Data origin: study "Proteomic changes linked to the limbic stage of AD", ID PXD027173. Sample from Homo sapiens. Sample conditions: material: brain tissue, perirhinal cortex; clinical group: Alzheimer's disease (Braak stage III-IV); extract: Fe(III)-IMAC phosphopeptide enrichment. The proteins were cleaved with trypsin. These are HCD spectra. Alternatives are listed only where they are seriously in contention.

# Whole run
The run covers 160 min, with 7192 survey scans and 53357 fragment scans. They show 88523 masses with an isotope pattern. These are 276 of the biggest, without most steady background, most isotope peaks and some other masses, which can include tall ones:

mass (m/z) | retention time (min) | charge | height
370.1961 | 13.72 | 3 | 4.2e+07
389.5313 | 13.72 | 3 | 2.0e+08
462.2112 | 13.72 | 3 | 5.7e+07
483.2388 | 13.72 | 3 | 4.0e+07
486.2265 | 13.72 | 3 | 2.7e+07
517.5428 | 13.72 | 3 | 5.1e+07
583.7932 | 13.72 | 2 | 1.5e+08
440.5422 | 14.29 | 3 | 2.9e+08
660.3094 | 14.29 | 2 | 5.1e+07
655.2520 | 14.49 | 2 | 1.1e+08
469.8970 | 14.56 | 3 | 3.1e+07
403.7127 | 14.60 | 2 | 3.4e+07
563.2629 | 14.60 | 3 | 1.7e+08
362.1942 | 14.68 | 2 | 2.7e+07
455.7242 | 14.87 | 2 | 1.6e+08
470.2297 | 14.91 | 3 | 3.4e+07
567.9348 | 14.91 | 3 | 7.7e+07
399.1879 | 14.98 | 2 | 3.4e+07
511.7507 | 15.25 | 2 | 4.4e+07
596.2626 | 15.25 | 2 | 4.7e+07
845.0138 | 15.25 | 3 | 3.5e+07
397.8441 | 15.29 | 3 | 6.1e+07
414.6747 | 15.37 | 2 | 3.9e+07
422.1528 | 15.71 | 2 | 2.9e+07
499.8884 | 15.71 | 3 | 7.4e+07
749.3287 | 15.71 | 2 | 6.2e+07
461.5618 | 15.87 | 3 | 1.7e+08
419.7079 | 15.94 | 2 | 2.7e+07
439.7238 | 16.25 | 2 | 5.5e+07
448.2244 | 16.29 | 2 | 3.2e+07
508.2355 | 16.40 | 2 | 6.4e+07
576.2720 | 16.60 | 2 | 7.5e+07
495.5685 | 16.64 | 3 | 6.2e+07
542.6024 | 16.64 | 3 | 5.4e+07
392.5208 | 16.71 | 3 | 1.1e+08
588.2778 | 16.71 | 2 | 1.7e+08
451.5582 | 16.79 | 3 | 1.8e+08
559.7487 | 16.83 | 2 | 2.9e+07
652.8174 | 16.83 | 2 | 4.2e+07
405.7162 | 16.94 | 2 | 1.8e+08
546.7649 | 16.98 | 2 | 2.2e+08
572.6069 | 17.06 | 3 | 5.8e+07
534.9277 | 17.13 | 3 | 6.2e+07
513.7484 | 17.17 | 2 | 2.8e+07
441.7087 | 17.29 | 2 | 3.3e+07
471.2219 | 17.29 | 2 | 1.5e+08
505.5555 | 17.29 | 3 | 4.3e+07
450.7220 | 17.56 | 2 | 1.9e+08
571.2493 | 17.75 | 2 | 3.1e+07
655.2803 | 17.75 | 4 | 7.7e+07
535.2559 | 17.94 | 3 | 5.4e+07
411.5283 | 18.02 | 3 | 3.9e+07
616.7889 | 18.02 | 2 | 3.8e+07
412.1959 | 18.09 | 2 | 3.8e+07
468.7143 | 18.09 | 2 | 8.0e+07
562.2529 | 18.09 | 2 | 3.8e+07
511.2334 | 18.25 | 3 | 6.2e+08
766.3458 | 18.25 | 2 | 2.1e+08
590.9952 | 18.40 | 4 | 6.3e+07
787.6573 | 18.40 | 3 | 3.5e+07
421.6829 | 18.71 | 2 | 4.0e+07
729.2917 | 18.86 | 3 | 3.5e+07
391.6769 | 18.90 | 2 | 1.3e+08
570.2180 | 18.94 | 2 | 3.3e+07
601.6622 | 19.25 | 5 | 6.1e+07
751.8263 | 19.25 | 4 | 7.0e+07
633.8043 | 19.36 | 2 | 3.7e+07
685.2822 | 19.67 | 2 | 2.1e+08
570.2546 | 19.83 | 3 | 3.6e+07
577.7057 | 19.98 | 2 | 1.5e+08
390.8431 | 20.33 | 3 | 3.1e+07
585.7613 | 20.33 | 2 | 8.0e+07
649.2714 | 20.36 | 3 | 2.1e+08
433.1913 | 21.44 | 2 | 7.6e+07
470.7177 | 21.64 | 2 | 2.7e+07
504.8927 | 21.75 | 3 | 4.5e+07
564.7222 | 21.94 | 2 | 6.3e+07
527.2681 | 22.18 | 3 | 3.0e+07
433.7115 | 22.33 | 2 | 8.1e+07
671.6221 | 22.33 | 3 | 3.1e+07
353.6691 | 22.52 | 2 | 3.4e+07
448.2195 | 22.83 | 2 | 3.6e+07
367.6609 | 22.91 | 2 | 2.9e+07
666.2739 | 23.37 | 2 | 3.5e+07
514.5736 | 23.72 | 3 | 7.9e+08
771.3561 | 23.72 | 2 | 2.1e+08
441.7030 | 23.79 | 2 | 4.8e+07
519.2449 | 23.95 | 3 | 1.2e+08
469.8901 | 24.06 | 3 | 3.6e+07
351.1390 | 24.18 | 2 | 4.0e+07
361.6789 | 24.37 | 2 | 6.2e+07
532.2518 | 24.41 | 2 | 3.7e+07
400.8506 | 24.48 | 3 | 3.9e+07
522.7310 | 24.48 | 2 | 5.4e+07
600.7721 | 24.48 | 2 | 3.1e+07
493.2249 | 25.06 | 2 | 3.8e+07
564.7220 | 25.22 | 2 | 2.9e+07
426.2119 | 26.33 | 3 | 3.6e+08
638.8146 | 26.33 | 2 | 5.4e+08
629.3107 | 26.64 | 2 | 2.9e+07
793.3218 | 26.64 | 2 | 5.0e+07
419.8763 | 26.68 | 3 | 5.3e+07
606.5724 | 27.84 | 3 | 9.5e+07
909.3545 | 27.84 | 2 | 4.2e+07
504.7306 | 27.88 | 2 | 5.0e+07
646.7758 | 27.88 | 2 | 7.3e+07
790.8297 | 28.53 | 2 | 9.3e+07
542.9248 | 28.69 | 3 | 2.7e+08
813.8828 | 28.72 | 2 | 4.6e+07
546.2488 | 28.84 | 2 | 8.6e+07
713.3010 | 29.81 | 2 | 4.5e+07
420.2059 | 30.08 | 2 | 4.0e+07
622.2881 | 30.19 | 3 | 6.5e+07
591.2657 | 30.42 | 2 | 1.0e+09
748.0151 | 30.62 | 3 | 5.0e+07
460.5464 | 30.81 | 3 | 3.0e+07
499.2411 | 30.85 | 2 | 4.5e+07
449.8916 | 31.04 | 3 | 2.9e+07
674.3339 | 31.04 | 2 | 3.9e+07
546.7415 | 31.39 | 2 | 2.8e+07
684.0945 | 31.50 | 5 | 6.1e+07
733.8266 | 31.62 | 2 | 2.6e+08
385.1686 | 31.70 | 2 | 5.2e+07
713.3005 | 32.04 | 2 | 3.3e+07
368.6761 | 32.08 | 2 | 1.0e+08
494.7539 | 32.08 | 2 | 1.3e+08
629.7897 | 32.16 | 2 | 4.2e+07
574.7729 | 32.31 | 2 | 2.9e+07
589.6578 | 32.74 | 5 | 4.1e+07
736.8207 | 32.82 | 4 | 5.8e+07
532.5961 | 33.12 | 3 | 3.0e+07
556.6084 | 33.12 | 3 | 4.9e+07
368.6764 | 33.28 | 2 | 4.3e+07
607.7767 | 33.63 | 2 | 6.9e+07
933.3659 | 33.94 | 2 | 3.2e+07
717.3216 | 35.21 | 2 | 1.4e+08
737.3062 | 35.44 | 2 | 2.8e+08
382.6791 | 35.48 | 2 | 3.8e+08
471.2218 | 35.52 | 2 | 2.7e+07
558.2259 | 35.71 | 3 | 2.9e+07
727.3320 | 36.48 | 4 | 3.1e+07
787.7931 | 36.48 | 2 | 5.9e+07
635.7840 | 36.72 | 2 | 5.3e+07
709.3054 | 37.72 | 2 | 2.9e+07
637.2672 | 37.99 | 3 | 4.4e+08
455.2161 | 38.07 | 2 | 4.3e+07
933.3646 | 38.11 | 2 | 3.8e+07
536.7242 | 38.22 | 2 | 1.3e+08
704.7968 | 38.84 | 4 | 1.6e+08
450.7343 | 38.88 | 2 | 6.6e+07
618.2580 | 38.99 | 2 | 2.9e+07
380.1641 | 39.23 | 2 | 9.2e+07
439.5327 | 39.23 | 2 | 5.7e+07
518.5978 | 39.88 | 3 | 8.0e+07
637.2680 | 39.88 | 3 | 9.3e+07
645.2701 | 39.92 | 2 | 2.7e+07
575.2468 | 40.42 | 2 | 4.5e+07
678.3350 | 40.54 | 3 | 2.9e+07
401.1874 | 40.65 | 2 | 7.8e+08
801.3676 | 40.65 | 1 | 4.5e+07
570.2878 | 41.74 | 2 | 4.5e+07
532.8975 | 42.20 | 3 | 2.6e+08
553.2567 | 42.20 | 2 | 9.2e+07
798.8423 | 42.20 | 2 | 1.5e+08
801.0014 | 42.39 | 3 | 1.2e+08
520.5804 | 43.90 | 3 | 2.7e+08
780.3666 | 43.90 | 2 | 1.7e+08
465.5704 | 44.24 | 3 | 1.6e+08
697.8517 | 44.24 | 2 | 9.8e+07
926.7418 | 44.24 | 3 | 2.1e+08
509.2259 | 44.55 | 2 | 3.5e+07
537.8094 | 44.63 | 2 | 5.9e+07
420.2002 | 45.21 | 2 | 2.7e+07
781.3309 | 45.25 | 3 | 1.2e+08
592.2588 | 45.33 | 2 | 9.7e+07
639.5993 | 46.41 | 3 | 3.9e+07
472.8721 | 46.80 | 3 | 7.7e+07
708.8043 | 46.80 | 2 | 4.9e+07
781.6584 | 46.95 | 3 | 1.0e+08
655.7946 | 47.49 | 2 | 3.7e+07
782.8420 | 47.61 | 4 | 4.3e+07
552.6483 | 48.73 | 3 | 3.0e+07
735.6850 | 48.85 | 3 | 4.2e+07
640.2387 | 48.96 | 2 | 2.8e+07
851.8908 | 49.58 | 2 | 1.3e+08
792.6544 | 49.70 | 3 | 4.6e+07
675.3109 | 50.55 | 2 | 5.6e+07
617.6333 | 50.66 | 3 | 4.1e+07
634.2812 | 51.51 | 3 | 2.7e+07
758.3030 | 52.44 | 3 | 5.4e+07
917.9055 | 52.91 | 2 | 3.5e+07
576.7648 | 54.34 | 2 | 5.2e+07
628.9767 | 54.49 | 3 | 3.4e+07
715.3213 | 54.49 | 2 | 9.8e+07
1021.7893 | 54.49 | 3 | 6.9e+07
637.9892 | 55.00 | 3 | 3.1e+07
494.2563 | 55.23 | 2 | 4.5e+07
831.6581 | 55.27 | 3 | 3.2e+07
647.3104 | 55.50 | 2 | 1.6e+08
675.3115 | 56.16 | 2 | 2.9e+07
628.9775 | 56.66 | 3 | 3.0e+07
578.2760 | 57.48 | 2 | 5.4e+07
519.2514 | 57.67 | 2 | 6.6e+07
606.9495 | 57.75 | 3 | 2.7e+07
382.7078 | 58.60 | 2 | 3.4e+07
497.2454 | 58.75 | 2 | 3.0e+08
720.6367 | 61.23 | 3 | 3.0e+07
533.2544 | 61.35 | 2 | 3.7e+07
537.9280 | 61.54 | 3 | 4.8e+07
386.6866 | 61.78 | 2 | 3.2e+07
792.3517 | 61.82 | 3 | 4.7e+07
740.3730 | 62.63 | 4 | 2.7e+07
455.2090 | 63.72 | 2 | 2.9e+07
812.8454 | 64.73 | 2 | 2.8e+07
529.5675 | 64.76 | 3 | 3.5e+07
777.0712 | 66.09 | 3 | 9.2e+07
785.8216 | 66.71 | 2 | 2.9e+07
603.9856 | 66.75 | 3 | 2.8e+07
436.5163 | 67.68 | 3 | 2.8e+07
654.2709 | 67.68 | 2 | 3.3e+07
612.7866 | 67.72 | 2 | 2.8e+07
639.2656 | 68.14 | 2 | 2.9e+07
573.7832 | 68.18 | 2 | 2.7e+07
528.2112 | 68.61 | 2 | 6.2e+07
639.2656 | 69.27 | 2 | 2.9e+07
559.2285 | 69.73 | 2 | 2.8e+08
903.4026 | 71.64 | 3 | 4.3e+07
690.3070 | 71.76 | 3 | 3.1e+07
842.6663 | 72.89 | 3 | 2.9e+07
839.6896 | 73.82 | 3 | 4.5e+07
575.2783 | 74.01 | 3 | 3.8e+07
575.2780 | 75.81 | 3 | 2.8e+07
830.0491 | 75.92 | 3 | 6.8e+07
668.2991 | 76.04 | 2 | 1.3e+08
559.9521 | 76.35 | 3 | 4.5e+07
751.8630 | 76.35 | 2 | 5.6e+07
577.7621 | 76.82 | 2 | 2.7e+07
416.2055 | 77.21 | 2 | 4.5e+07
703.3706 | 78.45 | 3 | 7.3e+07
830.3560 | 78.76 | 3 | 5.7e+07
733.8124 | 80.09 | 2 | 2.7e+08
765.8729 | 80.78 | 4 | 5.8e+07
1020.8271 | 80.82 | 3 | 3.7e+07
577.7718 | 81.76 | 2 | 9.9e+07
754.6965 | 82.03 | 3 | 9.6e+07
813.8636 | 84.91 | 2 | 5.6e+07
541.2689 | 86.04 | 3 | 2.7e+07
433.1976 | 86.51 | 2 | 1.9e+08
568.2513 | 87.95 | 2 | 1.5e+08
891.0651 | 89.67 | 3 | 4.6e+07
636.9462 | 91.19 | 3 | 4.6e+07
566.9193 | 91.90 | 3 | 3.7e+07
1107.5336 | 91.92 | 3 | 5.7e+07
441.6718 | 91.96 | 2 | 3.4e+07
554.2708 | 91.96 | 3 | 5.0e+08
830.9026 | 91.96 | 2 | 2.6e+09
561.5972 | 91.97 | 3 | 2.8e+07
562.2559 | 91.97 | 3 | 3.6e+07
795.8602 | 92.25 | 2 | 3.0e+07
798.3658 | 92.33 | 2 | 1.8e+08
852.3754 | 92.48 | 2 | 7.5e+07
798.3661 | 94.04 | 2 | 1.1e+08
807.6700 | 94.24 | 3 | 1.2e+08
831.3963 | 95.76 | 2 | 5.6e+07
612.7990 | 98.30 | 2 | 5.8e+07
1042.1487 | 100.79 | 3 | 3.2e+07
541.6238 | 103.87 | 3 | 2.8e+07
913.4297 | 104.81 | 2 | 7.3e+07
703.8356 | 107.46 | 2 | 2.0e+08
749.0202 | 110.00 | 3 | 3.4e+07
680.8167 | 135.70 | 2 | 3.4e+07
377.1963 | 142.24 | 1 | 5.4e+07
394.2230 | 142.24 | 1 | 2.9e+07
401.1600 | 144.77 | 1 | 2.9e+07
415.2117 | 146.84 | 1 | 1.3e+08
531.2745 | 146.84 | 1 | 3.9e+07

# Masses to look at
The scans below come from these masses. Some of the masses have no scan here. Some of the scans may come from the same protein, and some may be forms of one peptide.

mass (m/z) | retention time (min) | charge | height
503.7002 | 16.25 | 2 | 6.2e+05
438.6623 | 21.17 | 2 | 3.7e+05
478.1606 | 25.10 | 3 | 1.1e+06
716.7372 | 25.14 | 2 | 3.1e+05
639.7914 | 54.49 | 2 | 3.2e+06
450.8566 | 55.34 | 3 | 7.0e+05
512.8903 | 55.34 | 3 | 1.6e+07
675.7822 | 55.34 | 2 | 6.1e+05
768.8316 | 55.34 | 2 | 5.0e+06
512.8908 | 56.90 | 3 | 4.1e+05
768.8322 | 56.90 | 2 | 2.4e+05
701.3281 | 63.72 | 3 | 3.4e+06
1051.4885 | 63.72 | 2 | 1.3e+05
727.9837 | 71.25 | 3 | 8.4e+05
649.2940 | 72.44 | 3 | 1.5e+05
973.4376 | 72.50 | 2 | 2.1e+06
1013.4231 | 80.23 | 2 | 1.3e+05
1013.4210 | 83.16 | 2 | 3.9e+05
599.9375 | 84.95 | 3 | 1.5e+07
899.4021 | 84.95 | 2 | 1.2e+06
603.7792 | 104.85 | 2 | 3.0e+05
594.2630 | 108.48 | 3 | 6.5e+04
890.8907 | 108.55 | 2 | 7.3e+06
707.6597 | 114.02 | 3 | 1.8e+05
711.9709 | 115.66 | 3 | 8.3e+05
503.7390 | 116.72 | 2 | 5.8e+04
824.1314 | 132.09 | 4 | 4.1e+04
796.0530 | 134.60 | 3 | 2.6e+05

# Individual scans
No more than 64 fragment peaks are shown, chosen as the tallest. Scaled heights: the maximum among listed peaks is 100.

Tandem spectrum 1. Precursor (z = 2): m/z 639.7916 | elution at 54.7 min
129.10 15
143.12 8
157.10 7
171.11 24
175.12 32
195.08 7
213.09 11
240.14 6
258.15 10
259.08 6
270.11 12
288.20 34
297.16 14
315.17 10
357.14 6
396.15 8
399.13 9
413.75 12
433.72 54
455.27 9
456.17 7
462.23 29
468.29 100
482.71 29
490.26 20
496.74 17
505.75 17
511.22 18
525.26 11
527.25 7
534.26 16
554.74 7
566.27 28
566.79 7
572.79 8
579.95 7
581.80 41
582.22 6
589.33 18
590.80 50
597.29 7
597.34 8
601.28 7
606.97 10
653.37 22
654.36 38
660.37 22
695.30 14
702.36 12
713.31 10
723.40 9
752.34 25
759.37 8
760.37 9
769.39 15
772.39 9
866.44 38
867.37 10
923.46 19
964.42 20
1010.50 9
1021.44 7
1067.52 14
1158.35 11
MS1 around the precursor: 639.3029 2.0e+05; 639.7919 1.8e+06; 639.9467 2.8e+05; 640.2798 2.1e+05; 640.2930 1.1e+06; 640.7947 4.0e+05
Possible identities:
- LGSGPDGEPT(ph)IR: 0.99
Protein: Protein kinase C gamma type (PRKCG, P05129)
Marked peaks: 143.12 is a2; 171.11 is b2; 175.12 is y1; 213.09 is PD internal; 240.14 is b3-18; 258.15 is b3; 270.11 is GPD internal; 288.20 is y2; 297.16 is b4-18; 315.17 is b4; 357.14 is SGPD internal; 433.72 is y8-98^2; 462.23 is y9-98^2; 468.29 is y4-98; 482.71 is y8^2; 505.75 is y10-98^2; 511.22 is y9^2; 527.25 is b6; 534.26 is y11-98^2; 554.74 is y10^2; 566.27 is y4; 590.80 is parent-98^2; 597.34 is y5-98; 654.36 is y6-98; 713.31 is b8; 752.34 is y6; 769.39 is y7-98; 866.44 is y8-98; 867.37 is y7; 923.46 is y9-98; 964.42 is y8; 1010.50 is y10-98; 1021.44 is y9; 1067.52 is y11-98

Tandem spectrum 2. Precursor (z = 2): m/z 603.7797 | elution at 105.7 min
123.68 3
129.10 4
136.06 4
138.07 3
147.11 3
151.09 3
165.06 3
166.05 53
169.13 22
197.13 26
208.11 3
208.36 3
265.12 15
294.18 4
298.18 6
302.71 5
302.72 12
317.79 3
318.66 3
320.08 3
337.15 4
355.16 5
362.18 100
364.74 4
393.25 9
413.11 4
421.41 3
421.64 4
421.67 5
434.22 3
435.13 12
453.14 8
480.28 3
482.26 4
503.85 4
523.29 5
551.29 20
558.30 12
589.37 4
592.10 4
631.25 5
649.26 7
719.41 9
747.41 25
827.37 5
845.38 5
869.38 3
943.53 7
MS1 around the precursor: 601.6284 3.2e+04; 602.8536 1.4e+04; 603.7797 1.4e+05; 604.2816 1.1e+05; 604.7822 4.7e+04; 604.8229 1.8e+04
Possible identities:
- SPTS(ph)PVPVPVM(ox): 0.55
- S(ph)PTSPVPVPVM(ox): 0.35
- SPT(ph)SPVPVPVM(ox): 0.05
The fragments leave the site open.
Protein: Protein kinase C gamma type (PRKCG, P05129)
Marked peaks (top candidate): 166.05 is y1; 169.13 is PV-28 internal; 197.13 is PV internal; 265.12 is y2; 294.18 is PVP internal; 298.18 is y3-64; 355.16 is b4-98; 362.18 is y3; 393.25 is PVPV internal; 435.13 is b4-18; 453.14 is b4; 551.29 is b6-98; 558.30 is y5; 589.37 is PVPVPV internal; 631.25 is b6-18; 649.26 is b6; 747.41 is b8-98; 827.37 is b8-18; 845.38 is b8; 943.53 is b10-98

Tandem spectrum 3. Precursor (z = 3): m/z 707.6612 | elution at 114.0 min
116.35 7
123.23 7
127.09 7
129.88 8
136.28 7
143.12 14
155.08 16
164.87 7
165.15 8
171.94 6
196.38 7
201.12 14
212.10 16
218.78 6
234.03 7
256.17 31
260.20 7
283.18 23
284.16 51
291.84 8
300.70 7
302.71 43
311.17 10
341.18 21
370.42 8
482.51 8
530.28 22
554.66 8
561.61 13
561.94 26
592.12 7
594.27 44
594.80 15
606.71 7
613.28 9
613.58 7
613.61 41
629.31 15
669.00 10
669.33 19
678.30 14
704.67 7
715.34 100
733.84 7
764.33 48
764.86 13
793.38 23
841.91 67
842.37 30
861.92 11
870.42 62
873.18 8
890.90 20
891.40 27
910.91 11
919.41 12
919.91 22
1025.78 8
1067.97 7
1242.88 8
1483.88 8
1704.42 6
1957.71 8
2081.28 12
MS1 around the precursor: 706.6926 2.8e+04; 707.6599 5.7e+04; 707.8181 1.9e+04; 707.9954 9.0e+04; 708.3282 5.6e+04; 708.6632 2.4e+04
Possible identities:
- (ac)-AGLGPGVGDS(ph)EGGPRPLFC(cam)R: 0.90
Protein: Protein kinase C gamma type (PRKCG, P05129)
Marked peaks: 127.09 is GP-28 internal; 155.08 is GP internal; 212.10 is GPG internal; 256.17 is a3; 284.16 is b3; 311.17 is GPGV internal; 341.18 is b4; 530.28 is y9^2; 594.80 is y10^2; 613.28 is y17^3; 629.31 is y11-98^2; 678.30 is y11^2; 715.34 is y13-98^2; 764.33 is y13^2; 764.86 is y14-98^2; 793.38 is y15-98^2; 841.91 is y16-98^2; 842.37 is y15^2; 870.42 is y17-98^2; 890.90 is y16^2; 891.40 is y16^2 isotope; 919.41 is y17^2; 919.91 is y17^2 isotope

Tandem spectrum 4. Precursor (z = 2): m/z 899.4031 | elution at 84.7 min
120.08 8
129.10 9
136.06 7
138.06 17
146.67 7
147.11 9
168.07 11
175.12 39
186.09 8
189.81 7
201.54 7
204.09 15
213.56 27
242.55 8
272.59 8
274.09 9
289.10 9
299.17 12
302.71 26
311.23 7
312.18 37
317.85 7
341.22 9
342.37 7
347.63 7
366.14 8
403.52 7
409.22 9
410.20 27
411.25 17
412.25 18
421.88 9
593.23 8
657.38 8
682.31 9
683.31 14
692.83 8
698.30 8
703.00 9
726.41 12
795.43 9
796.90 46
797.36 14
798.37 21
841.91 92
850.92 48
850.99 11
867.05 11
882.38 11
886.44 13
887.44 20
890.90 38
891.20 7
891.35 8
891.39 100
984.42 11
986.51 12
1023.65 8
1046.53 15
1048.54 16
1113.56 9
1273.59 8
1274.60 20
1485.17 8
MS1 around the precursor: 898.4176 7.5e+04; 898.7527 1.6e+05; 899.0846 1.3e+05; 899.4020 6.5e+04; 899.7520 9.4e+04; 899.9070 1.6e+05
Possible identities:
- QGLQC(cam)QVC(cam)S(ph)FVVHR: 0.99
Protein: Protein kinase C gamma type (PRKCG, P05129)
Marked peaks: 120.08 is Imm-F; 175.12 is y1; 186.09 is b2; 299.17 is b3; 312.18 is y2; 409.22 is b4-18; 410.20 is b4-17; 411.25 is y3; 657.38 is y5; 698.30 is b6-17; 726.41 is y6-98; 797.36 is b7-17; 886.44 is y7-98; 984.42 is y7; 1113.56 is y9-98; 1273.59 is y10-98

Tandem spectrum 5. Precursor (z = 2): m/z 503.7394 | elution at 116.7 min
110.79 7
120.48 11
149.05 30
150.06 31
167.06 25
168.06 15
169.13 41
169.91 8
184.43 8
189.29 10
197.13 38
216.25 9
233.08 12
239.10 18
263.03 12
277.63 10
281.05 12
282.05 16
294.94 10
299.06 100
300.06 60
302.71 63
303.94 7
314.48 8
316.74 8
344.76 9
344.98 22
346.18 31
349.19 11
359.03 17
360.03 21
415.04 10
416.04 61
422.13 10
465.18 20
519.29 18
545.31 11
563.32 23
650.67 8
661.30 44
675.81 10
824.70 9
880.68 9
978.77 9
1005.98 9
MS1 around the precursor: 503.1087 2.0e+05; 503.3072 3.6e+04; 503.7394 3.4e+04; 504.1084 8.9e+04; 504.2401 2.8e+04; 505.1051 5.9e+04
Possible identities:
- TS(ph)PVPVPVM: 0.35
- T(ph)SPVPVPVM: 0.05
The fragments leave the site open.
Protein: Protein kinase C gamma type (PRKCG, P05129), if the peptide is right
Marked peaks (top candidate): 150.06 is y1; 346.18 is y3; 465.18 is b4; 563.32 is b6-98; 661.30 is b6

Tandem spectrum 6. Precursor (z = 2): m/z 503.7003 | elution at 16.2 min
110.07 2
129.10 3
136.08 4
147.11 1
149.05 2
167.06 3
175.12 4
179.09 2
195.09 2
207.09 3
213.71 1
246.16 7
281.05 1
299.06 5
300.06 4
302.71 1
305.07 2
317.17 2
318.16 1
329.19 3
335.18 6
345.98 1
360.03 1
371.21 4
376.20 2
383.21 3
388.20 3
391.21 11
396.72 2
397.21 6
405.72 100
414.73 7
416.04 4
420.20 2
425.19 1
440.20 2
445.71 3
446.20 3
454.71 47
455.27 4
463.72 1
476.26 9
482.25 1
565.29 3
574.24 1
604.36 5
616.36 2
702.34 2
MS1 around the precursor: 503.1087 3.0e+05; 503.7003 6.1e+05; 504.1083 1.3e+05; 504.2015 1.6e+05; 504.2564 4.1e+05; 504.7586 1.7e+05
Possible identities:
- S(ph)HKFT(ph)AR: 0.99
Protein: Protein kinase C gamma type (PRKCG, P05129)
Marked peaks: 110.07 is Imm-H; 175.12 is y1; 207.09 is b2-98; 246.16 is y2; 305.07 is b2; 329.19 is y3-98; 335.18 is b3-98; 371.21 is y6-98^2; 420.20 is y6^2; 454.71 is parent-98^2; 476.26 is y4-98; 482.25 is b4-98; 574.24 is y4; 604.36 is y5-98; 702.34 is y5

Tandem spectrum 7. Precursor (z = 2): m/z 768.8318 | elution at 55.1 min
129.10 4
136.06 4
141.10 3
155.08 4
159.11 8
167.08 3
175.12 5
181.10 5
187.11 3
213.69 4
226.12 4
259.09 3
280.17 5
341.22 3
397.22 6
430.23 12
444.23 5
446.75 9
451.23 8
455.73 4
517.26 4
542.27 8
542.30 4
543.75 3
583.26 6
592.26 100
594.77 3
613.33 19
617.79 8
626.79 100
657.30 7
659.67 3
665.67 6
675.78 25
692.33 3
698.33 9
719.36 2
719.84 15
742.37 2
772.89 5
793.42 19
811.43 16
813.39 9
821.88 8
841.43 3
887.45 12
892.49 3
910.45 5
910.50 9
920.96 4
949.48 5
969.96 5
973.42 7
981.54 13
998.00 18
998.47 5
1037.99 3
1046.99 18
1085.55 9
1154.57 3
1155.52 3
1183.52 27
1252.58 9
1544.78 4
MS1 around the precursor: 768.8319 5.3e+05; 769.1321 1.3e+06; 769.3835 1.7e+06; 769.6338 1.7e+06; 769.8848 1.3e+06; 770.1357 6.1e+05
Possible identities:
- SVPS(ph)LC(cam)GVDHTER: 0.99
Protein: Protein kinase C gamma type (PRKCG, P05129)
Marked peaks: 159.11 is a2; 175.12 is y1; 187.11 is b2; 542.27 is y4; 543.75 is y9^2; 626.79 is y11-98^2; 657.30 is y5; 675.78 is y11^2; 719.84 is parent-98^2; 813.39 is y7; 973.42 is y8; 1155.52 is y10-98; 1252.58 is y11-98

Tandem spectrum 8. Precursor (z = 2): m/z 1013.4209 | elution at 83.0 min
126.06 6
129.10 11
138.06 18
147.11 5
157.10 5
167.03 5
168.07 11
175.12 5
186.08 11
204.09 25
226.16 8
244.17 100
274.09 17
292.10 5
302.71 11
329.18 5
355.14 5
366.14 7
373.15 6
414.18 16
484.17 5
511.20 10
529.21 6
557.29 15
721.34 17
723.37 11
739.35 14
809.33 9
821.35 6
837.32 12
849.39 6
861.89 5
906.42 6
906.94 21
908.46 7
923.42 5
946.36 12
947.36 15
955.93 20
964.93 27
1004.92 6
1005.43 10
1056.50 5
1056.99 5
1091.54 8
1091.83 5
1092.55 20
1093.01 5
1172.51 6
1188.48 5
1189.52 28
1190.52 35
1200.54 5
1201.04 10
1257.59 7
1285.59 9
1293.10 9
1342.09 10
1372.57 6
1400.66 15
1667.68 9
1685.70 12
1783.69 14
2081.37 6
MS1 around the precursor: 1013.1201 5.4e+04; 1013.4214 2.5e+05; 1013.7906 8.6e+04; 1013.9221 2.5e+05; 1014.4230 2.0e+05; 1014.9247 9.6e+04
Possible identities:
- MGPSSS(ph)PIPSPSPS(ph)PTDPK: 0.70
- MGPSS(ph)SPIPSPSPS(ph)PTDPK: 0.15
The fragments leave the site open.
Protein: Protein kinase C gamma type (PRKCG, P05129)
Marked peaks (top candidate): 129.10 is y1-18; 147.11 is y1; 226.16 is y2-18; 244.17 is y2; 355.14 is b4-18; 373.15 is b4; 529.21 is b6-98; 557.29 is y5; 723.37 is y7-98; 739.35 is b8-98; 809.33 is a8; 821.35 is y7; 837.32 is b8; 923.42 is b10-98; 1005.43 is y9; 1091.54 is y11-98; 1189.52 is y11; 1190.52 is y11 isotope

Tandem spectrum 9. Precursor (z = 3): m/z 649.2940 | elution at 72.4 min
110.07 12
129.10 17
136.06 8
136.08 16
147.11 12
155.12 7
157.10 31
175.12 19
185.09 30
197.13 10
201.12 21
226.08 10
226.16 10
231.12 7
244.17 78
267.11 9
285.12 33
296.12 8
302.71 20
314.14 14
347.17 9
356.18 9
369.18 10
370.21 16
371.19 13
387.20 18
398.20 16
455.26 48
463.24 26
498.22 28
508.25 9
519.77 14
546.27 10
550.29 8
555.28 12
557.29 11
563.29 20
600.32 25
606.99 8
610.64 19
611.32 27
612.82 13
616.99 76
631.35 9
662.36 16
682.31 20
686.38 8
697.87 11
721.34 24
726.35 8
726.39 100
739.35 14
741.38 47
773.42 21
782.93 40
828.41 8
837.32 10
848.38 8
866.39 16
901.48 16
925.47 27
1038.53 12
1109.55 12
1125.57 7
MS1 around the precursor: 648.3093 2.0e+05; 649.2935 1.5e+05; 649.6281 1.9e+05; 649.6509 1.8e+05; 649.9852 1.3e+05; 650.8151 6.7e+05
Possible identities:
- MGPSSS(ph)PIPSPSPSPTDPK: 0.60
- MGPSS(ph)SPIPSPSPSPTDPK: 0.15
- MGPS(ph)SSPIPSPSPSPTDPK: 0.10
The fragments leave the site open.
Protein: Protein kinase C gamma type (PRKCG, P05129)
Marked peaks (top candidate): 129.10 is y1-18; 147.11 is y1; 226.16 is y2-18; 244.17 is y2; 296.12 is PTD-18 internal; 314.14 is PTD internal; 369.18 is PSPS internal; 371.19 is y7^2; 463.24 is y9^2; 498.22 is PSPTD internal; 546.27 is y11-18^2; 555.28 is y11^2; 557.29 is y5; 739.35 is b8-98; 741.38 is y7; 828.41 is y8; 837.32 is b8; 925.47 is y9; 1109.55 is y11

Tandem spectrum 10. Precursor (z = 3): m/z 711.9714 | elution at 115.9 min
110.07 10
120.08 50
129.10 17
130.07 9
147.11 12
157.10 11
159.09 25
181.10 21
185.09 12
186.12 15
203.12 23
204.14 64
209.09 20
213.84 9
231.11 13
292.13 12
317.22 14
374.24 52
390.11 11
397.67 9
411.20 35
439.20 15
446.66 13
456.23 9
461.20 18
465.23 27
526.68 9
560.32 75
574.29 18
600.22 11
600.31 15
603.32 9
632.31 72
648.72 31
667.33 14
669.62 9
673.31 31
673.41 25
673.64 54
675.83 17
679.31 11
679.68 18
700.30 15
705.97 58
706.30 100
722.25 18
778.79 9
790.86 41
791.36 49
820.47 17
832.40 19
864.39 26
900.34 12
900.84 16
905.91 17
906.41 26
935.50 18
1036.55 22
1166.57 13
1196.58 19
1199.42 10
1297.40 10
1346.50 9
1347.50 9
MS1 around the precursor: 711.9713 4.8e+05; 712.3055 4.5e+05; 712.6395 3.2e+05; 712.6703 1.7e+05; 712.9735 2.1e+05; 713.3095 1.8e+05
Possible identities:
- QPT(ph)FC(cam)SHC(cam)TDFIWGIGK: 0.99
Protein: Protein kinase C gamma type (PRKCG, P05129)
Marked peaks: 110.07 is Imm-H; 120.08 is Imm-F; 129.10 is y1-18; 147.11 is y1; 159.09 is Imm-W; 186.12 is y2-18; 204.14 is y2; 209.09 is b2-17; 317.22 is y3; 374.24 is y4; 390.11 is b3-17; 456.23 is b4-98; 560.32 is y5; 648.72 is b10-18^2; 667.33 is y11^2; 673.41 is y6; 679.31 is parent-98^3; 705.97 is parent-18^3; 706.30 is parent-17^3; 722.25 is b11-18^2; 778.79 is b12-18^2; 790.86 is y13^2; 791.36 is y13^2 isotope; 820.47 is y7; 864.39 is y14^2; 900.34 is b14-18^2; 900.84 is b14-18^2 isotope; 905.91 is y15-98^2; 906.41 is y15-98^2 isotope; 935.50 is y8; 1036.55 is y9; 1196.58 is y10; 1297.40 is b10-17

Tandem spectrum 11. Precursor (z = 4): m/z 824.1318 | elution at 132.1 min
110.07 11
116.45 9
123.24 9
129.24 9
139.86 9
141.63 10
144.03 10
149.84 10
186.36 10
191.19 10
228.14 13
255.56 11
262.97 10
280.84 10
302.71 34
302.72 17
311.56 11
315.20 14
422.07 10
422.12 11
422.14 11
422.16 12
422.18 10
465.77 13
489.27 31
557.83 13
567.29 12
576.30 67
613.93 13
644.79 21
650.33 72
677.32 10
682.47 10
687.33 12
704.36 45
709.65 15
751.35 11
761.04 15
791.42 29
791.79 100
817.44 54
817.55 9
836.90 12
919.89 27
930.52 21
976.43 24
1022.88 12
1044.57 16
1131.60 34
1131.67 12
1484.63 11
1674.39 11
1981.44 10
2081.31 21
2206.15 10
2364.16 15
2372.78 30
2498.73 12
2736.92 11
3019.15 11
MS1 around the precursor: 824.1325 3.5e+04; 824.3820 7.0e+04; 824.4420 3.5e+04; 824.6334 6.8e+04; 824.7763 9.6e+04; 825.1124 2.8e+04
Possible identities:
- HSVTAAT(ph)PPPS(ph)PTSGESGDLLSNLLQSPSSAK: 0.55
- HSVTAAT(ph)PPPSPTS(ph)GESGDLLSNLLQSPSSAK: 0.10
- HSVTAAT(ph)PPPSPTSGES(ph)GDLLSNLLQSPSSAK: 0.10
The fragments leave the site open.
Protein: Exportin-6 (XPO6, Q96QU8), if the peptide is right
Marked peaks (top candidate): 110.07 is Imm-H; 465.77 is y9^2; 489.27 is y5; 567.29 is b6; 576.30 is y6; 650.33 is b7-98; 687.33 is y7-17; 704.36 is y7; 817.44 is y8; 919.89 is b19-98^2; 930.52 is y9; 976.43 is b20-98^2; 1044.57 is y10; 1131.60 is y11

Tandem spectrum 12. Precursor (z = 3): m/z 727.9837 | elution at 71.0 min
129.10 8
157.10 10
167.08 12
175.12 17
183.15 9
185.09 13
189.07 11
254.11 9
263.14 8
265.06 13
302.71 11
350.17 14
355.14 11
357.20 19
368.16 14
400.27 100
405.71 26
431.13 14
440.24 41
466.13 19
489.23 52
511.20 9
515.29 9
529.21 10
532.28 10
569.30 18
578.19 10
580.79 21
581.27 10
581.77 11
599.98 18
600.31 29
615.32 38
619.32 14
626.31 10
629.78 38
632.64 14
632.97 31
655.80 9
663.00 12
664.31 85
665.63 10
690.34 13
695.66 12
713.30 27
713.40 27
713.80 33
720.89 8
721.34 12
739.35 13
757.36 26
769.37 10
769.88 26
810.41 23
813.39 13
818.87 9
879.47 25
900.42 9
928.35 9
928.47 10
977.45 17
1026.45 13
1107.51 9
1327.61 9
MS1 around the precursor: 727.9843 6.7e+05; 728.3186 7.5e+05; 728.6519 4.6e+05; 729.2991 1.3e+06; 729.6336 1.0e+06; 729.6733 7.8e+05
Possible identities:
- MGPSSSPIPS(ph)PSPS(ph)PTDPKR: 0.90
Protein: Protein kinase C gamma type (PRKCG, P05129)
Marked peaks: 157.10 is PS-28 internal; 167.08 is PS-18 internal; 175.12 is y1; 185.09 is PS internal; 189.07 is b2; 265.06 is PS(ph) internal; 355.14 is b4-18; 357.20 is y6^2; 400.27 is y3; 440.24 is y8-98^2; 489.23 is y8^2; 515.29 is y4; 529.21 is b6-18; 532.28 is y10-98^2; 569.30 is PSSSPI internal; 578.19 is PS(ph)PTD internal; 581.27 is y10^2; 581.77 is y10^2 isotope; 664.31 is y12-98^2; 713.30 is y12^2; 713.40 is y6; 713.80 is y12^2 isotope; 739.35 is b8-18; 757.36 is b8; 769.37 is y14-98^2; 879.47 is y8-98; 977.45 is y8; 1107.51 is b12-98; 1327.61 is y12-98

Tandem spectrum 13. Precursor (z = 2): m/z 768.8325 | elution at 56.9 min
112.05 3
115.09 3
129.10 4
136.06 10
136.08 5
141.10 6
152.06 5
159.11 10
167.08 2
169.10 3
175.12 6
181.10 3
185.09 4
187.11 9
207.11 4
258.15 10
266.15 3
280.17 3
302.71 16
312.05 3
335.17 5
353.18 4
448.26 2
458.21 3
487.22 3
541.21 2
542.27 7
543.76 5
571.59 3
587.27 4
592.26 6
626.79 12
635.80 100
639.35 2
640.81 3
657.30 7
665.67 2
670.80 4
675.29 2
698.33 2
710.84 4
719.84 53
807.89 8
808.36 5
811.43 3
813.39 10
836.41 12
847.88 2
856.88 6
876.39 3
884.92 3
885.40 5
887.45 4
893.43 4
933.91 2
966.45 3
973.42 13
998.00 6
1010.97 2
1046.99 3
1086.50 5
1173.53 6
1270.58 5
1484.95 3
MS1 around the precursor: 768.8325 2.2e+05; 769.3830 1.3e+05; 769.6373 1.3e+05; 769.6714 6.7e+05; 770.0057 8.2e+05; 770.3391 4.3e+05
Same precursor as scan 7, but 2 min later. A modification may sit on another residue here, which would move the fragments between the two sites. Recurring here: scan 7's y1, y4, y5, y7, y8 and y9^2.
Possible identities:
- S(ph)VPSLC(cam)GVDHTER: 0.99
Protein: Protein kinase C gamma type (PRKCG, P05129)
Marked peaks: 167.08 is PS-18 internal; 169.10 is b2-98; 175.12 is y1; 185.09 is PS internal; 266.15 is b3-98; 353.18 is b4-98; 458.21 is PSLC(cam) internal; 487.22 is y8^2; 542.27 is y4; 543.76 is y9^2; 587.27 is y10^2; 626.79 is y11-18^2; 635.80 is y11^2; 657.30 is y5; 719.84 is parent-98^2; 813.39 is y7; 973.42 is y8; 1086.50 is y9; 1173.53 is y10; 1270.58 is y11

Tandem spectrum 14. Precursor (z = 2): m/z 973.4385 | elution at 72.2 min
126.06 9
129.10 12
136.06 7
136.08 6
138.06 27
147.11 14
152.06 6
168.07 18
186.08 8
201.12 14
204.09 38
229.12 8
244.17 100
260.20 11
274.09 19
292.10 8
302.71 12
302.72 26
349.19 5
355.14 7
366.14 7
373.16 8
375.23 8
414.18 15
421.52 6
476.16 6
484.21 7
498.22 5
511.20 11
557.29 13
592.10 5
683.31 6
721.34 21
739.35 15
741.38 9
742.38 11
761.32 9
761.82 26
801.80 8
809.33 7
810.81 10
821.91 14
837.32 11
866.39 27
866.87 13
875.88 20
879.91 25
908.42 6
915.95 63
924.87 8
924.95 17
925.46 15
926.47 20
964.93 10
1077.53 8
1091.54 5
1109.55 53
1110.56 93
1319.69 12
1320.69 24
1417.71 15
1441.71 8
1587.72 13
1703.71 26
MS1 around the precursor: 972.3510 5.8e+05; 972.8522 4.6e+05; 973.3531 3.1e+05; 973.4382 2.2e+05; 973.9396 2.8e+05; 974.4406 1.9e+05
Possible identities:
- MGPSSS(ph)PIPSPSPSPTDPK: 0.75
- MGPSS(ph)SPIPSPSPSPTDPK: 0.10
The fragments leave the site open.
Protein: Protein kinase C gamma type (PRKCG, P05129)
Marked peaks (top candidate): 129.10 is y1-18; 147.11 is y1; 244.17 is y2; 355.14 is b4-18; 373.16 is b4; 498.22 is PSPTD internal; 557.29 is y5; 739.35 is b8-98; 741.38 is y7; 809.33 is a8; 837.32 is b8; 925.46 is y9; 964.93 is parent-17^2; 1091.54 is y11-18; 1109.55 is y11; 1319.69 is y13

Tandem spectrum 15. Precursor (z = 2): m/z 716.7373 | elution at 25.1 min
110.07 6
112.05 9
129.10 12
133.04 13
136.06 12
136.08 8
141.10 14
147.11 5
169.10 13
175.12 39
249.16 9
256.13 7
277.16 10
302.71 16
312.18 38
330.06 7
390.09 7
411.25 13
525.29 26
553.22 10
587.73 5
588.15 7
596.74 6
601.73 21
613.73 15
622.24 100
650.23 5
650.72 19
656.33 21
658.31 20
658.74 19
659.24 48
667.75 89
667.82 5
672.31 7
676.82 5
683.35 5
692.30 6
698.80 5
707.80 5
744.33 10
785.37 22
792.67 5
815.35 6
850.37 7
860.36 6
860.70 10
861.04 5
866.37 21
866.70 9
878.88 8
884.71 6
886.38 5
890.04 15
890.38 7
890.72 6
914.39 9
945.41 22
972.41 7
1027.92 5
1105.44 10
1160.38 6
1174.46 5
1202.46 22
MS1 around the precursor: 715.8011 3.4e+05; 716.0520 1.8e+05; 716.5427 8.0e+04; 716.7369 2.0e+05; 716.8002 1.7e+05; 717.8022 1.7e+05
Possible identities:
- C(cam)S(ph)C(cam)C(cam)EMNVHR: 0.99
Protein: Protein kinase C gamma type (PRKCG, P05129)
Marked peaks: 110.07 is Imm-H; 133.04 is a1; 175.12 is y1; 312.18 is y2; 390.09 is b3-98; 411.25 is y3; 525.29 is y4; 553.22 is y8^2; 587.73 is y9-98^2; 656.33 is y5; 667.75 is parent-98^2; 785.37 is y6; 945.41 is y7; 1105.44 is y8; 1160.38 is b9-98; 1174.46 is y9-98

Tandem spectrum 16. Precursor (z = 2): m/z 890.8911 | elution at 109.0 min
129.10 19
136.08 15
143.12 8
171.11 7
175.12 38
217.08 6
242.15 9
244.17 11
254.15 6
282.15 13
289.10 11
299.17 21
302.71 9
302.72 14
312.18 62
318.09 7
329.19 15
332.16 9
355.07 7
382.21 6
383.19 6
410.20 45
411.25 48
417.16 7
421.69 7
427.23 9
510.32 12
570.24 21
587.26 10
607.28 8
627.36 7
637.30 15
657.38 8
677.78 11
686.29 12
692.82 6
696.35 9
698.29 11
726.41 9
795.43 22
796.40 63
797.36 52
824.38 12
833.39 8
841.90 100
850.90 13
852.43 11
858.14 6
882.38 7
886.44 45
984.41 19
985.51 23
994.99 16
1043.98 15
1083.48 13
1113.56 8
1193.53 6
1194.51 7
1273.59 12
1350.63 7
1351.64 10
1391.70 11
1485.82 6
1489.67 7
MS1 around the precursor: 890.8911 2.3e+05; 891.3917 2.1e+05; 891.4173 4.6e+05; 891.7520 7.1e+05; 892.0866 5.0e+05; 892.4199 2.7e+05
Relative to scan 4, the neutral mass is about 17.02 Da lighter. Recurring here: scan 4's y1, y2, y3, y5 and y7. Moved by the same mass: that scan's b3 to 282.15.
Possible identities:
- (pyro)-QGLQC(cam)QVC(cam)S(ph)FVVHR: 0.99
Protein: Protein kinase C gamma type (PRKCG, P05129)
Marked peaks: 143.12 is GL-28 internal; 171.11 is GL internal; 175.12 is y1; 242.15 is LQ internal; 254.15 is a3; 282.15 is b3; 289.10 is QC(cam) internal; 299.17 is GLQ internal; 312.18 is y2; 382.21 is a4; 410.20 is b4; 411.25 is y3; 417.16 is QC(cam)Q internal; 510.32 is y4; 570.24 is b5; 637.30 is y10-98^2; 657.38 is y5; 677.78 is y10-17^2; 686.29 is y10^2; 698.29 is b6; 726.41 is y6-98; 797.36 is b7; 824.38 is y6; 841.90 is parent-98^2; 882.38 is parent-17^2; 886.44 is y7-98; 984.41 is y7; 985.51 is y8-98; 1083.48 is y8; 1113.56 is y9-98; 1193.53 is y9-18; 1194.51 is y9-17; 1273.59 is y10-98

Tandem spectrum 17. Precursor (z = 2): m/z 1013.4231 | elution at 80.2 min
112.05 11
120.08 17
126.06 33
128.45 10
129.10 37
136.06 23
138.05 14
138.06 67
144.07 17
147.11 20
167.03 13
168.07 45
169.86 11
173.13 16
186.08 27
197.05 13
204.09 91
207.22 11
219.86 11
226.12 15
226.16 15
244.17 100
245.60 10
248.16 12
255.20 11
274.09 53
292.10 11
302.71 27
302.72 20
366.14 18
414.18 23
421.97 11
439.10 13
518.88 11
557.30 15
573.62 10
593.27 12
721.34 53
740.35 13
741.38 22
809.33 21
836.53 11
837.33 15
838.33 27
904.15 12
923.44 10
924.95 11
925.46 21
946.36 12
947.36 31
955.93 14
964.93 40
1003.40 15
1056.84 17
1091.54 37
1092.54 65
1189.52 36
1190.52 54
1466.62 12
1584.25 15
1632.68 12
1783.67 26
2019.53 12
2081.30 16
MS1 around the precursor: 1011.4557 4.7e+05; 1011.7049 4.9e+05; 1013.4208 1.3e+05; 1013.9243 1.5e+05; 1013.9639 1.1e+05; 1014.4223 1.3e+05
Possible identities:
- MGPSSS(ph)PIPS(ph)PSPSPTDPK: 0.50
- MGPSS(ph)SPIPS(ph)PSPSPTDPK: 0.15
- MGPSSS(ph)PIPSPS(ph)PSPTDPK: 0.10
- MGPS(ph)SSPIPS(ph)PSPSPTDPK: 0.05
The fragments leave the site open.
Protein: Protein kinase C gamma type (PRKCG, P05129)
Marked peaks (top candidate): 129.10 is y1-18; 147.11 is y1; 226.16 is y2-18; 244.17 is y2; 557.30 is y5; 741.38 is y7; 809.33 is a8; 837.33 is b8; 925.46 is y9; 1003.40 is b10-98; 1091.54 is y11-98; 1189.52 is y11

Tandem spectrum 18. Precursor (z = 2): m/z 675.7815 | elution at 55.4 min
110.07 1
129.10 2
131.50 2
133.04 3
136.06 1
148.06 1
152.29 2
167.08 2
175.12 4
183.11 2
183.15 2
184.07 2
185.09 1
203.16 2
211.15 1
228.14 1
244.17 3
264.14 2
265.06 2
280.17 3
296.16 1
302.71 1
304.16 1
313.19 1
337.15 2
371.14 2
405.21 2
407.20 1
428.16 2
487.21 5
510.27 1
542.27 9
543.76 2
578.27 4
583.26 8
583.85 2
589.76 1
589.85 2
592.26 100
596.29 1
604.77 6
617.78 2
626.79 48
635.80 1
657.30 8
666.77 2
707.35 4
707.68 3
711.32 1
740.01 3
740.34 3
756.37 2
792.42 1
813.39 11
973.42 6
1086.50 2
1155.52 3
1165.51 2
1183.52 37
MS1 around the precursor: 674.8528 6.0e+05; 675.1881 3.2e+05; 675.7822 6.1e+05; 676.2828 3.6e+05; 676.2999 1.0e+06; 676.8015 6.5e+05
Compared with scan 7, this peptide measures about 186.10 Da lighter. The two peak together, so the shorter may have broken off the longer in the ion source. Shared peaks include scan 7's y1, y4, y5, y7, y8 and y9^2.
Possible identities:
- PS(ph)LC(cam)GVDHTER: 0.99
Protein: Protein kinase C gamma type (PRKCG, P05129)
Marked peaks: 110.07 is Imm-H; 133.04 is Imm-C(cam); 167.08 is b2-98; 175.12 is y1; 265.06 is b2; 280.17 is b3-98; 304.16 is y2; 405.21 is y3; 407.20 is y7^2; 487.21 is y8^2; 542.27 is y4; 543.76 is y9^2; 578.27 is y10-98^2; 596.29 is b6-98; 626.79 is parent-98^2; 657.30 is y5; 711.32 is b7-98; 756.37 is y6; 813.39 is y7; 973.42 is y8; 1086.50 is y9; 1155.52 is y10-98

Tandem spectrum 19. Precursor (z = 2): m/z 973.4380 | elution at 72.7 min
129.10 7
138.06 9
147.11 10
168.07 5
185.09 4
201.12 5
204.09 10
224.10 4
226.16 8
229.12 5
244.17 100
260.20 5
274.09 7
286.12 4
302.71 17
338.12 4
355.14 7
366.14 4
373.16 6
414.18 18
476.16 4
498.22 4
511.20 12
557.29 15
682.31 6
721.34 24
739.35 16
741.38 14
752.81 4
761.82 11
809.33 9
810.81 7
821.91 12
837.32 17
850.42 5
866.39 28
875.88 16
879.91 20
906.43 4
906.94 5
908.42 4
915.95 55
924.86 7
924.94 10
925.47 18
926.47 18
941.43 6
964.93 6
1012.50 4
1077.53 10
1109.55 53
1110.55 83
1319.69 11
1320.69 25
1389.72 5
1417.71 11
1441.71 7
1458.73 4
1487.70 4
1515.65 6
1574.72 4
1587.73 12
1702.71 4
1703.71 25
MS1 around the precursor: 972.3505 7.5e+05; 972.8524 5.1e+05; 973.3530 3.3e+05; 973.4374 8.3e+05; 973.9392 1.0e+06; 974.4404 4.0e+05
Possible identities:
- MGPSSS(ph)PIPSPSPSPTDPK: 0.85
- MGPSS(ph)SPIPSPSPSPTDPK: 0.10
The fragments leave the site open.
Protein: Protein kinase C gamma type (PRKCG, P05129)
Marked peaks (top candidate): 129.10 is y1-18; 147.11 is y1; 226.16 is y2-18; 244.17 is y2; 286.12 is b3; 355.14 is b4-18; 373.16 is b4; 498.22 is PSPTD internal; 557.29 is y5; 739.35 is b8-98; 741.38 is y7; 809.33 is a8; 837.32 is b8; 925.47 is y9; 926.47 is y9 isotope; 964.93 is parent-17^2; 1012.50 is y10; 1109.55 is y11; 1319.69 is y13; 1702.71 is b17

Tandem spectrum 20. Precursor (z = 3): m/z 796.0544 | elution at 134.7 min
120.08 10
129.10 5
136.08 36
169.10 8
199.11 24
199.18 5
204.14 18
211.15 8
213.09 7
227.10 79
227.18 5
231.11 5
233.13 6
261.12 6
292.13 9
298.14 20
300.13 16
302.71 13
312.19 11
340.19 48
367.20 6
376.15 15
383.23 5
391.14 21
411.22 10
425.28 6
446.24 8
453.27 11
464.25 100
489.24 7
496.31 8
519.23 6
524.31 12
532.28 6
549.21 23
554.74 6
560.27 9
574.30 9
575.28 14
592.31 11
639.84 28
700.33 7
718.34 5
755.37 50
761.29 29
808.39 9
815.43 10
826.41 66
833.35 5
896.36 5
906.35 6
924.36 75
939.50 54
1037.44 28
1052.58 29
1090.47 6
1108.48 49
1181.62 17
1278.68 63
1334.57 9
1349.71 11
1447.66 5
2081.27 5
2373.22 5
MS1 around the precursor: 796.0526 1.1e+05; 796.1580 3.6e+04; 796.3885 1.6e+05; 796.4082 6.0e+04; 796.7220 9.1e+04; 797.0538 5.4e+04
Possible identities:
- T(-h2o)FC(cam)GTPDYIAPEIIAYQPYGK: 0.75
- TFC(cam)GT(-h2o)PDYIAPEIIAYQPYGK: 0.05
The fragments leave the site open.
Protein: Protein kinase C gamma type (PRKCG, P05129) (or a close relative)
Marked peaks (top candidate): 120.08 is Imm-F; 129.10 is y1-18; 136.08 is Imm-Y; 169.10 is AP internal; 199.11 is TP internal; 199.18 is II-28 internal; 204.14 is y2; 213.09 is PD internal; 227.10 is PE internal; 227.18 is II internal; 231.11 is b2; 233.13 is PY-28 internal; 261.12 is PY internal; 292.13 is YQ internal; 298.14 is APE internal; 340.19 is PEI internal; 367.20 is y3; 376.15 is PDY internal; 391.14 is b3; 411.22 is IAPE internal; 446.24 is y4-18; 453.27 is PEII internal; 464.25 is y4; 489.24 is PDYI internal; 524.31 is PEIIA internal; 549.21 is b5; 560.27 is PDYIA internal; 575.28 is y5-17; 592.31 is y5; 639.84 is y11^2; 755.37 is y6; 761.29 is b7; 826.41 is y7; 896.36 is a8; 906.35 is b8-18; 924.36 is b8; 939.50 is y8; 1037.44 is b9; 1052.58 is y9; 1090.47 is b10-18; 1108.48 is b10; 1181.62 is y10; 1278.68 is y11; 1334.57 is b12; 1349.71 is y12; 1447.66 is b13

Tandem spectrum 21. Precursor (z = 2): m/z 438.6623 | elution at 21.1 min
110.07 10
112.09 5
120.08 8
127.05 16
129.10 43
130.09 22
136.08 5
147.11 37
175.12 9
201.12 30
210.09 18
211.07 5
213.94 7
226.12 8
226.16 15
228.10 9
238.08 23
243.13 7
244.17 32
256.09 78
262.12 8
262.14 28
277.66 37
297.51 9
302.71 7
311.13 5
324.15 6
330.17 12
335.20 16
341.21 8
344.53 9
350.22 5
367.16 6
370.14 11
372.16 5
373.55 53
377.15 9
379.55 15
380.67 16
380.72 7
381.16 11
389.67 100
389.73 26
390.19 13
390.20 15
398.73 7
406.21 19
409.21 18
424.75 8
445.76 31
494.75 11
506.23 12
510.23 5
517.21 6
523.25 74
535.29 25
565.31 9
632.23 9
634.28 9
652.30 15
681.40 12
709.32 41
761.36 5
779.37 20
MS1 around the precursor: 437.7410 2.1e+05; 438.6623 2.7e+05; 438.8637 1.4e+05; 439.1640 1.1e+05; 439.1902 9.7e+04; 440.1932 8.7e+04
Possible identities:
- S(ph)GENFDK: 0.99
Protein: Protein kinase C gamma type (PRKCG, P05129)
Marked peaks: 120.08 is Imm-F; 127.05 is b2-98; 129.10 is y1-18; 130.09 is y1-17; 147.11 is y1; 256.09 is b3-98; 262.12 is NF internal; 262.14 is y2; 370.14 is b4-98; 377.15 is NFD internal; 389.67 is parent-98^2; 409.21 is y3; 506.23 is y4-17; 517.21 is b5-98; 523.25 is y4; 632.23 is b6-98; 634.28 is y5-18; 652.30 is y5; 709.32 is y6

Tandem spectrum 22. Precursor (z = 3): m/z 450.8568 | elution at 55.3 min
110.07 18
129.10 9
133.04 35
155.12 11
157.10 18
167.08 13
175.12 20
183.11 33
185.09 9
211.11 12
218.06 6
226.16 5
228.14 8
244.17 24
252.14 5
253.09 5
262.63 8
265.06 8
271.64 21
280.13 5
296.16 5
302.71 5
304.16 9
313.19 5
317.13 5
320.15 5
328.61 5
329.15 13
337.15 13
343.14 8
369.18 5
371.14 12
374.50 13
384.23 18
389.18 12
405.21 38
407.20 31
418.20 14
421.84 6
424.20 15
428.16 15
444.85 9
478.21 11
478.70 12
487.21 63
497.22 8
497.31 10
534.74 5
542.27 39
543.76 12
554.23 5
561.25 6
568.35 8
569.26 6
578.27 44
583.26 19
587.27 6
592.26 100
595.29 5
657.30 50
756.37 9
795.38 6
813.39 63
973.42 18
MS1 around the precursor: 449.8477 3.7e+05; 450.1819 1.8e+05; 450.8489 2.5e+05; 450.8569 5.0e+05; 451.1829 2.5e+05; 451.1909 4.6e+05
The same neutral mass as scan 18, at another charge and at about the same time. The peaks in common include that scan's y4, y5, y6, y7, y7^2, y8, y8^2 and y9^2.
Possible identities:
- PS(ph)LC(cam)GVDHTER: 0.99
Protein: Protein kinase C gamma type (PRKCG, P05129)
Marked peaks: 110.07 is Imm-H; 129.10 is GV-28 internal; 133.04 is Imm-C(cam); 157.10 is GV internal; 167.08 is b2-98; 175.12 is y1; 218.06 is C(cam)G internal; 253.09 is DH internal; 262.63 is y4-18^2; 265.06 is b2; 271.64 is y4^2; 304.16 is y2; 317.13 is C(cam)GV internal; 320.15 is y5-18^2; 329.15 is y5^2; 405.21 is y3; 407.20 is y7^2; 418.20 is parent-98^3; 444.85 is parent-18^3; 478.21 is y8-18^2; 478.70 is y8-17^2; 487.21 is y8^2; 497.22 is b5-98; 542.27 is y4; 543.76 is y9^2; 578.27 is y10-98^2; 657.30 is y5; 756.37 is y6; 795.38 is y7-18; 813.39 is y7; 973.42 is y8

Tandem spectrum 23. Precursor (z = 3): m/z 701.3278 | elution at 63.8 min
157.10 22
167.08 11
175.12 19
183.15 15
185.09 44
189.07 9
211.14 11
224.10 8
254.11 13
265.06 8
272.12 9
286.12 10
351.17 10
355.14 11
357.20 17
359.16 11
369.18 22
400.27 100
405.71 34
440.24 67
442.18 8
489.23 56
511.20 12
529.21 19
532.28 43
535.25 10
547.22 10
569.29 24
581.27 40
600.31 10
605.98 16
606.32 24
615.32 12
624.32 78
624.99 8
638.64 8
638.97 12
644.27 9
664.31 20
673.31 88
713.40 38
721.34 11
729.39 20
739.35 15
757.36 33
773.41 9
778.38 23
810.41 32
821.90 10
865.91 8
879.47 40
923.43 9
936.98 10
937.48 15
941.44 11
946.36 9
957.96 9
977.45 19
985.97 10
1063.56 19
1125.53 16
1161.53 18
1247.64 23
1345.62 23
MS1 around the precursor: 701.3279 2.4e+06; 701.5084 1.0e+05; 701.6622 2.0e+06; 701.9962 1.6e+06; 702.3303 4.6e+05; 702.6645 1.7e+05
Against scan 12, this peptide measures about 79.97 Da lighter. Shared peaks include scan 12's b8, y1, y3, y6, y6^2, y8, y8^2 and y10^2. Shifted by that mass, divided by the ion's charge: scan 12's y12^2 to 673.31.
Possible identities:
- MGPSSSPIPSPSPS(ph)PTDPKR: 0.99
Protein: Protein kinase C gamma type (PRKCG, P05129)
Marked peaks: 157.10 is PS-28 internal; 167.08 is PS-18 internal; 175.12 is y1; 183.15 is PI-28 internal; 185.09 is PS internal; 189.07 is b2; 211.14 is PI internal; 254.11 is PSS-18 internal; 265.06 is PS(ph) internal; 272.12 is PSS internal; 286.12 is b3; 355.14 is b4-18; 357.20 is y6^2; 359.16 is PSSS internal; 369.18 is PSPS internal; 400.27 is y3; 440.24 is y8-98^2; 442.18 is b5-18; 489.23 is y8^2; 529.21 is b6-18; 532.28 is y10-98^2; 547.22 is b6; 569.29 is PSSSPI internal; 581.27 is y10^2; 624.32 is y12-98^2; 638.64 is y18^3; 638.97 is y18^3 isotope; 644.27 is b7; 664.31 is y12-18^2; 673.31 is y12^2; 713.40 is y6; 721.34 is y13-17^2; 729.39 is y14-98^2; 739.35 is b8-18; 757.36 is b8; 778.38 is y14^2; 821.90 is y15^2; 879.47 is y8-98; 923.43 is b10-18; 936.98 is y19-98^2; 937.48 is y19-98^2 isotope; 941.44 is b10; 977.45 is y8; 985.97 is y19^2; 1063.56 is y10-98; 1125.53 is b12; 1161.53 is y10; 1247.64 is y12-98; 1345.62 is y12

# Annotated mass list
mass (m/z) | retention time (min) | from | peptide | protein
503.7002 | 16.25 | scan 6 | S(ph)HKFT(ph)AR | PRKCG
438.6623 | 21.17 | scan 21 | S(ph)GENFDK | PRKCG
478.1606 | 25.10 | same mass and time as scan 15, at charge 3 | C(cam)S(ph)C(cam)C(cam)EMNVHR | PRKCG
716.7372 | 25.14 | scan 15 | C(cam)S(ph)C(cam)C(cam)EMNVHR | PRKCG
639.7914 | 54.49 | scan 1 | LGSGPDGEPT(ph)IR | PRKCG
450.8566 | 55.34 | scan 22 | PS(ph)LC(cam)GVDHTER | PRKCG
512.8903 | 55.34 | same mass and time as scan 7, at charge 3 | SVPS(ph)LC(cam)GVDHTER | PRKCG
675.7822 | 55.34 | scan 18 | PS(ph)LC(cam)GVDHTER | PRKCG
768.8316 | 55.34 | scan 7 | SVPS(ph)LC(cam)GVDHTER | PRKCG
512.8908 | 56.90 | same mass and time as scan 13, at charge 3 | S(ph)VPSLC(cam)GVDHTER | PRKCG
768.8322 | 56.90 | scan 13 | S(ph)VPSLC(cam)GVDHTER | PRKCG
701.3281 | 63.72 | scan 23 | MGPSSSPIPSPSPS(ph)PTDPKR | PRKCG
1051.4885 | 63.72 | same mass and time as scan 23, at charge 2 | MGPSSSPIPSPSPS(ph)PTDPKR | PRKCG
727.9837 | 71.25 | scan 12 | MGPSSSPIPS(ph)PSPS(ph)PTDPKR | PRKCG
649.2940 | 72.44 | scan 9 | MGPSSS(ph)PIPSPSPSPTDPK (site uncertain) | PRKCG
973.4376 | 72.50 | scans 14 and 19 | MGPSSS(ph)PIPSPSPSPTDPK (site uncertain) | PRKCG
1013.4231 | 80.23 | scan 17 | MGPSSS(ph)PIPS(ph)PSPSPTDPK (site uncertain) | PRKCG
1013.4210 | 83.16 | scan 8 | MGPSSS(ph)PIPSPSPS(ph)PTDPK (site uncertain) | PRKCG
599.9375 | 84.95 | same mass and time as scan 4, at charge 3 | QGLQC(cam)QVC(cam)S(ph)FVVHR | PRKCG
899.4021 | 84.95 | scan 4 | QGLQC(cam)QVC(cam)S(ph)FVVHR | PRKCG
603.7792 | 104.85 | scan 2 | SPTS(ph)PVPVPVM(ox) (site uncertain) | PRKCG
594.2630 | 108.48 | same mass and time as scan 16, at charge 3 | (pyro)-QGLQC(cam)QVC(cam)S(ph)FVVHR | PRKCG
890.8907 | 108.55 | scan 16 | (pyro)-QGLQC(cam)QVC(cam)S(ph)FVVHR | PRKCG
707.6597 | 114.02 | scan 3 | (ac)-AGLGPGVGDS(ph)EGGPRPLFC(cam)R | PRKCG
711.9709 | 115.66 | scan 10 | QPT(ph)FC(cam)SHC(cam)TDFIWGIGK | PRKCG
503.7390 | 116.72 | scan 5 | TS(ph)PVPVPVM (only a guess) | PRKCG, if the peptide is right
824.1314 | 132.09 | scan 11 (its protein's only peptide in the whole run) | HSVTAAT(ph)PPPS(ph)PTSGESGDLLSNLLQSPSSAK (uncertain) | XPO6, if the peptide is right (rests on one peptide)
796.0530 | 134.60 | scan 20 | T(-h2o)FC(cam)GTPDYIAPEIIAYQPYGK (site uncertain) | PRKCG (or a close relative)

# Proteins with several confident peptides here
- Scans 1, 2, 3, 4, 6, 7, 8, 9, 10, 12, 13, 14, 15, 16, 17, 18, 19, 20, 21, 22 and 23: 13 peptides of Protein kinase C gamma type (PRKCG, P05129). These scans cover residues 2-21, 35-41, 45-75, 131-140, 145-157, 317-336, 514-534, 598-609, 639-645 and 687-697 of its 697 residues. 1 of the peptides could also come from a close relative. Scan 5 may belong here too.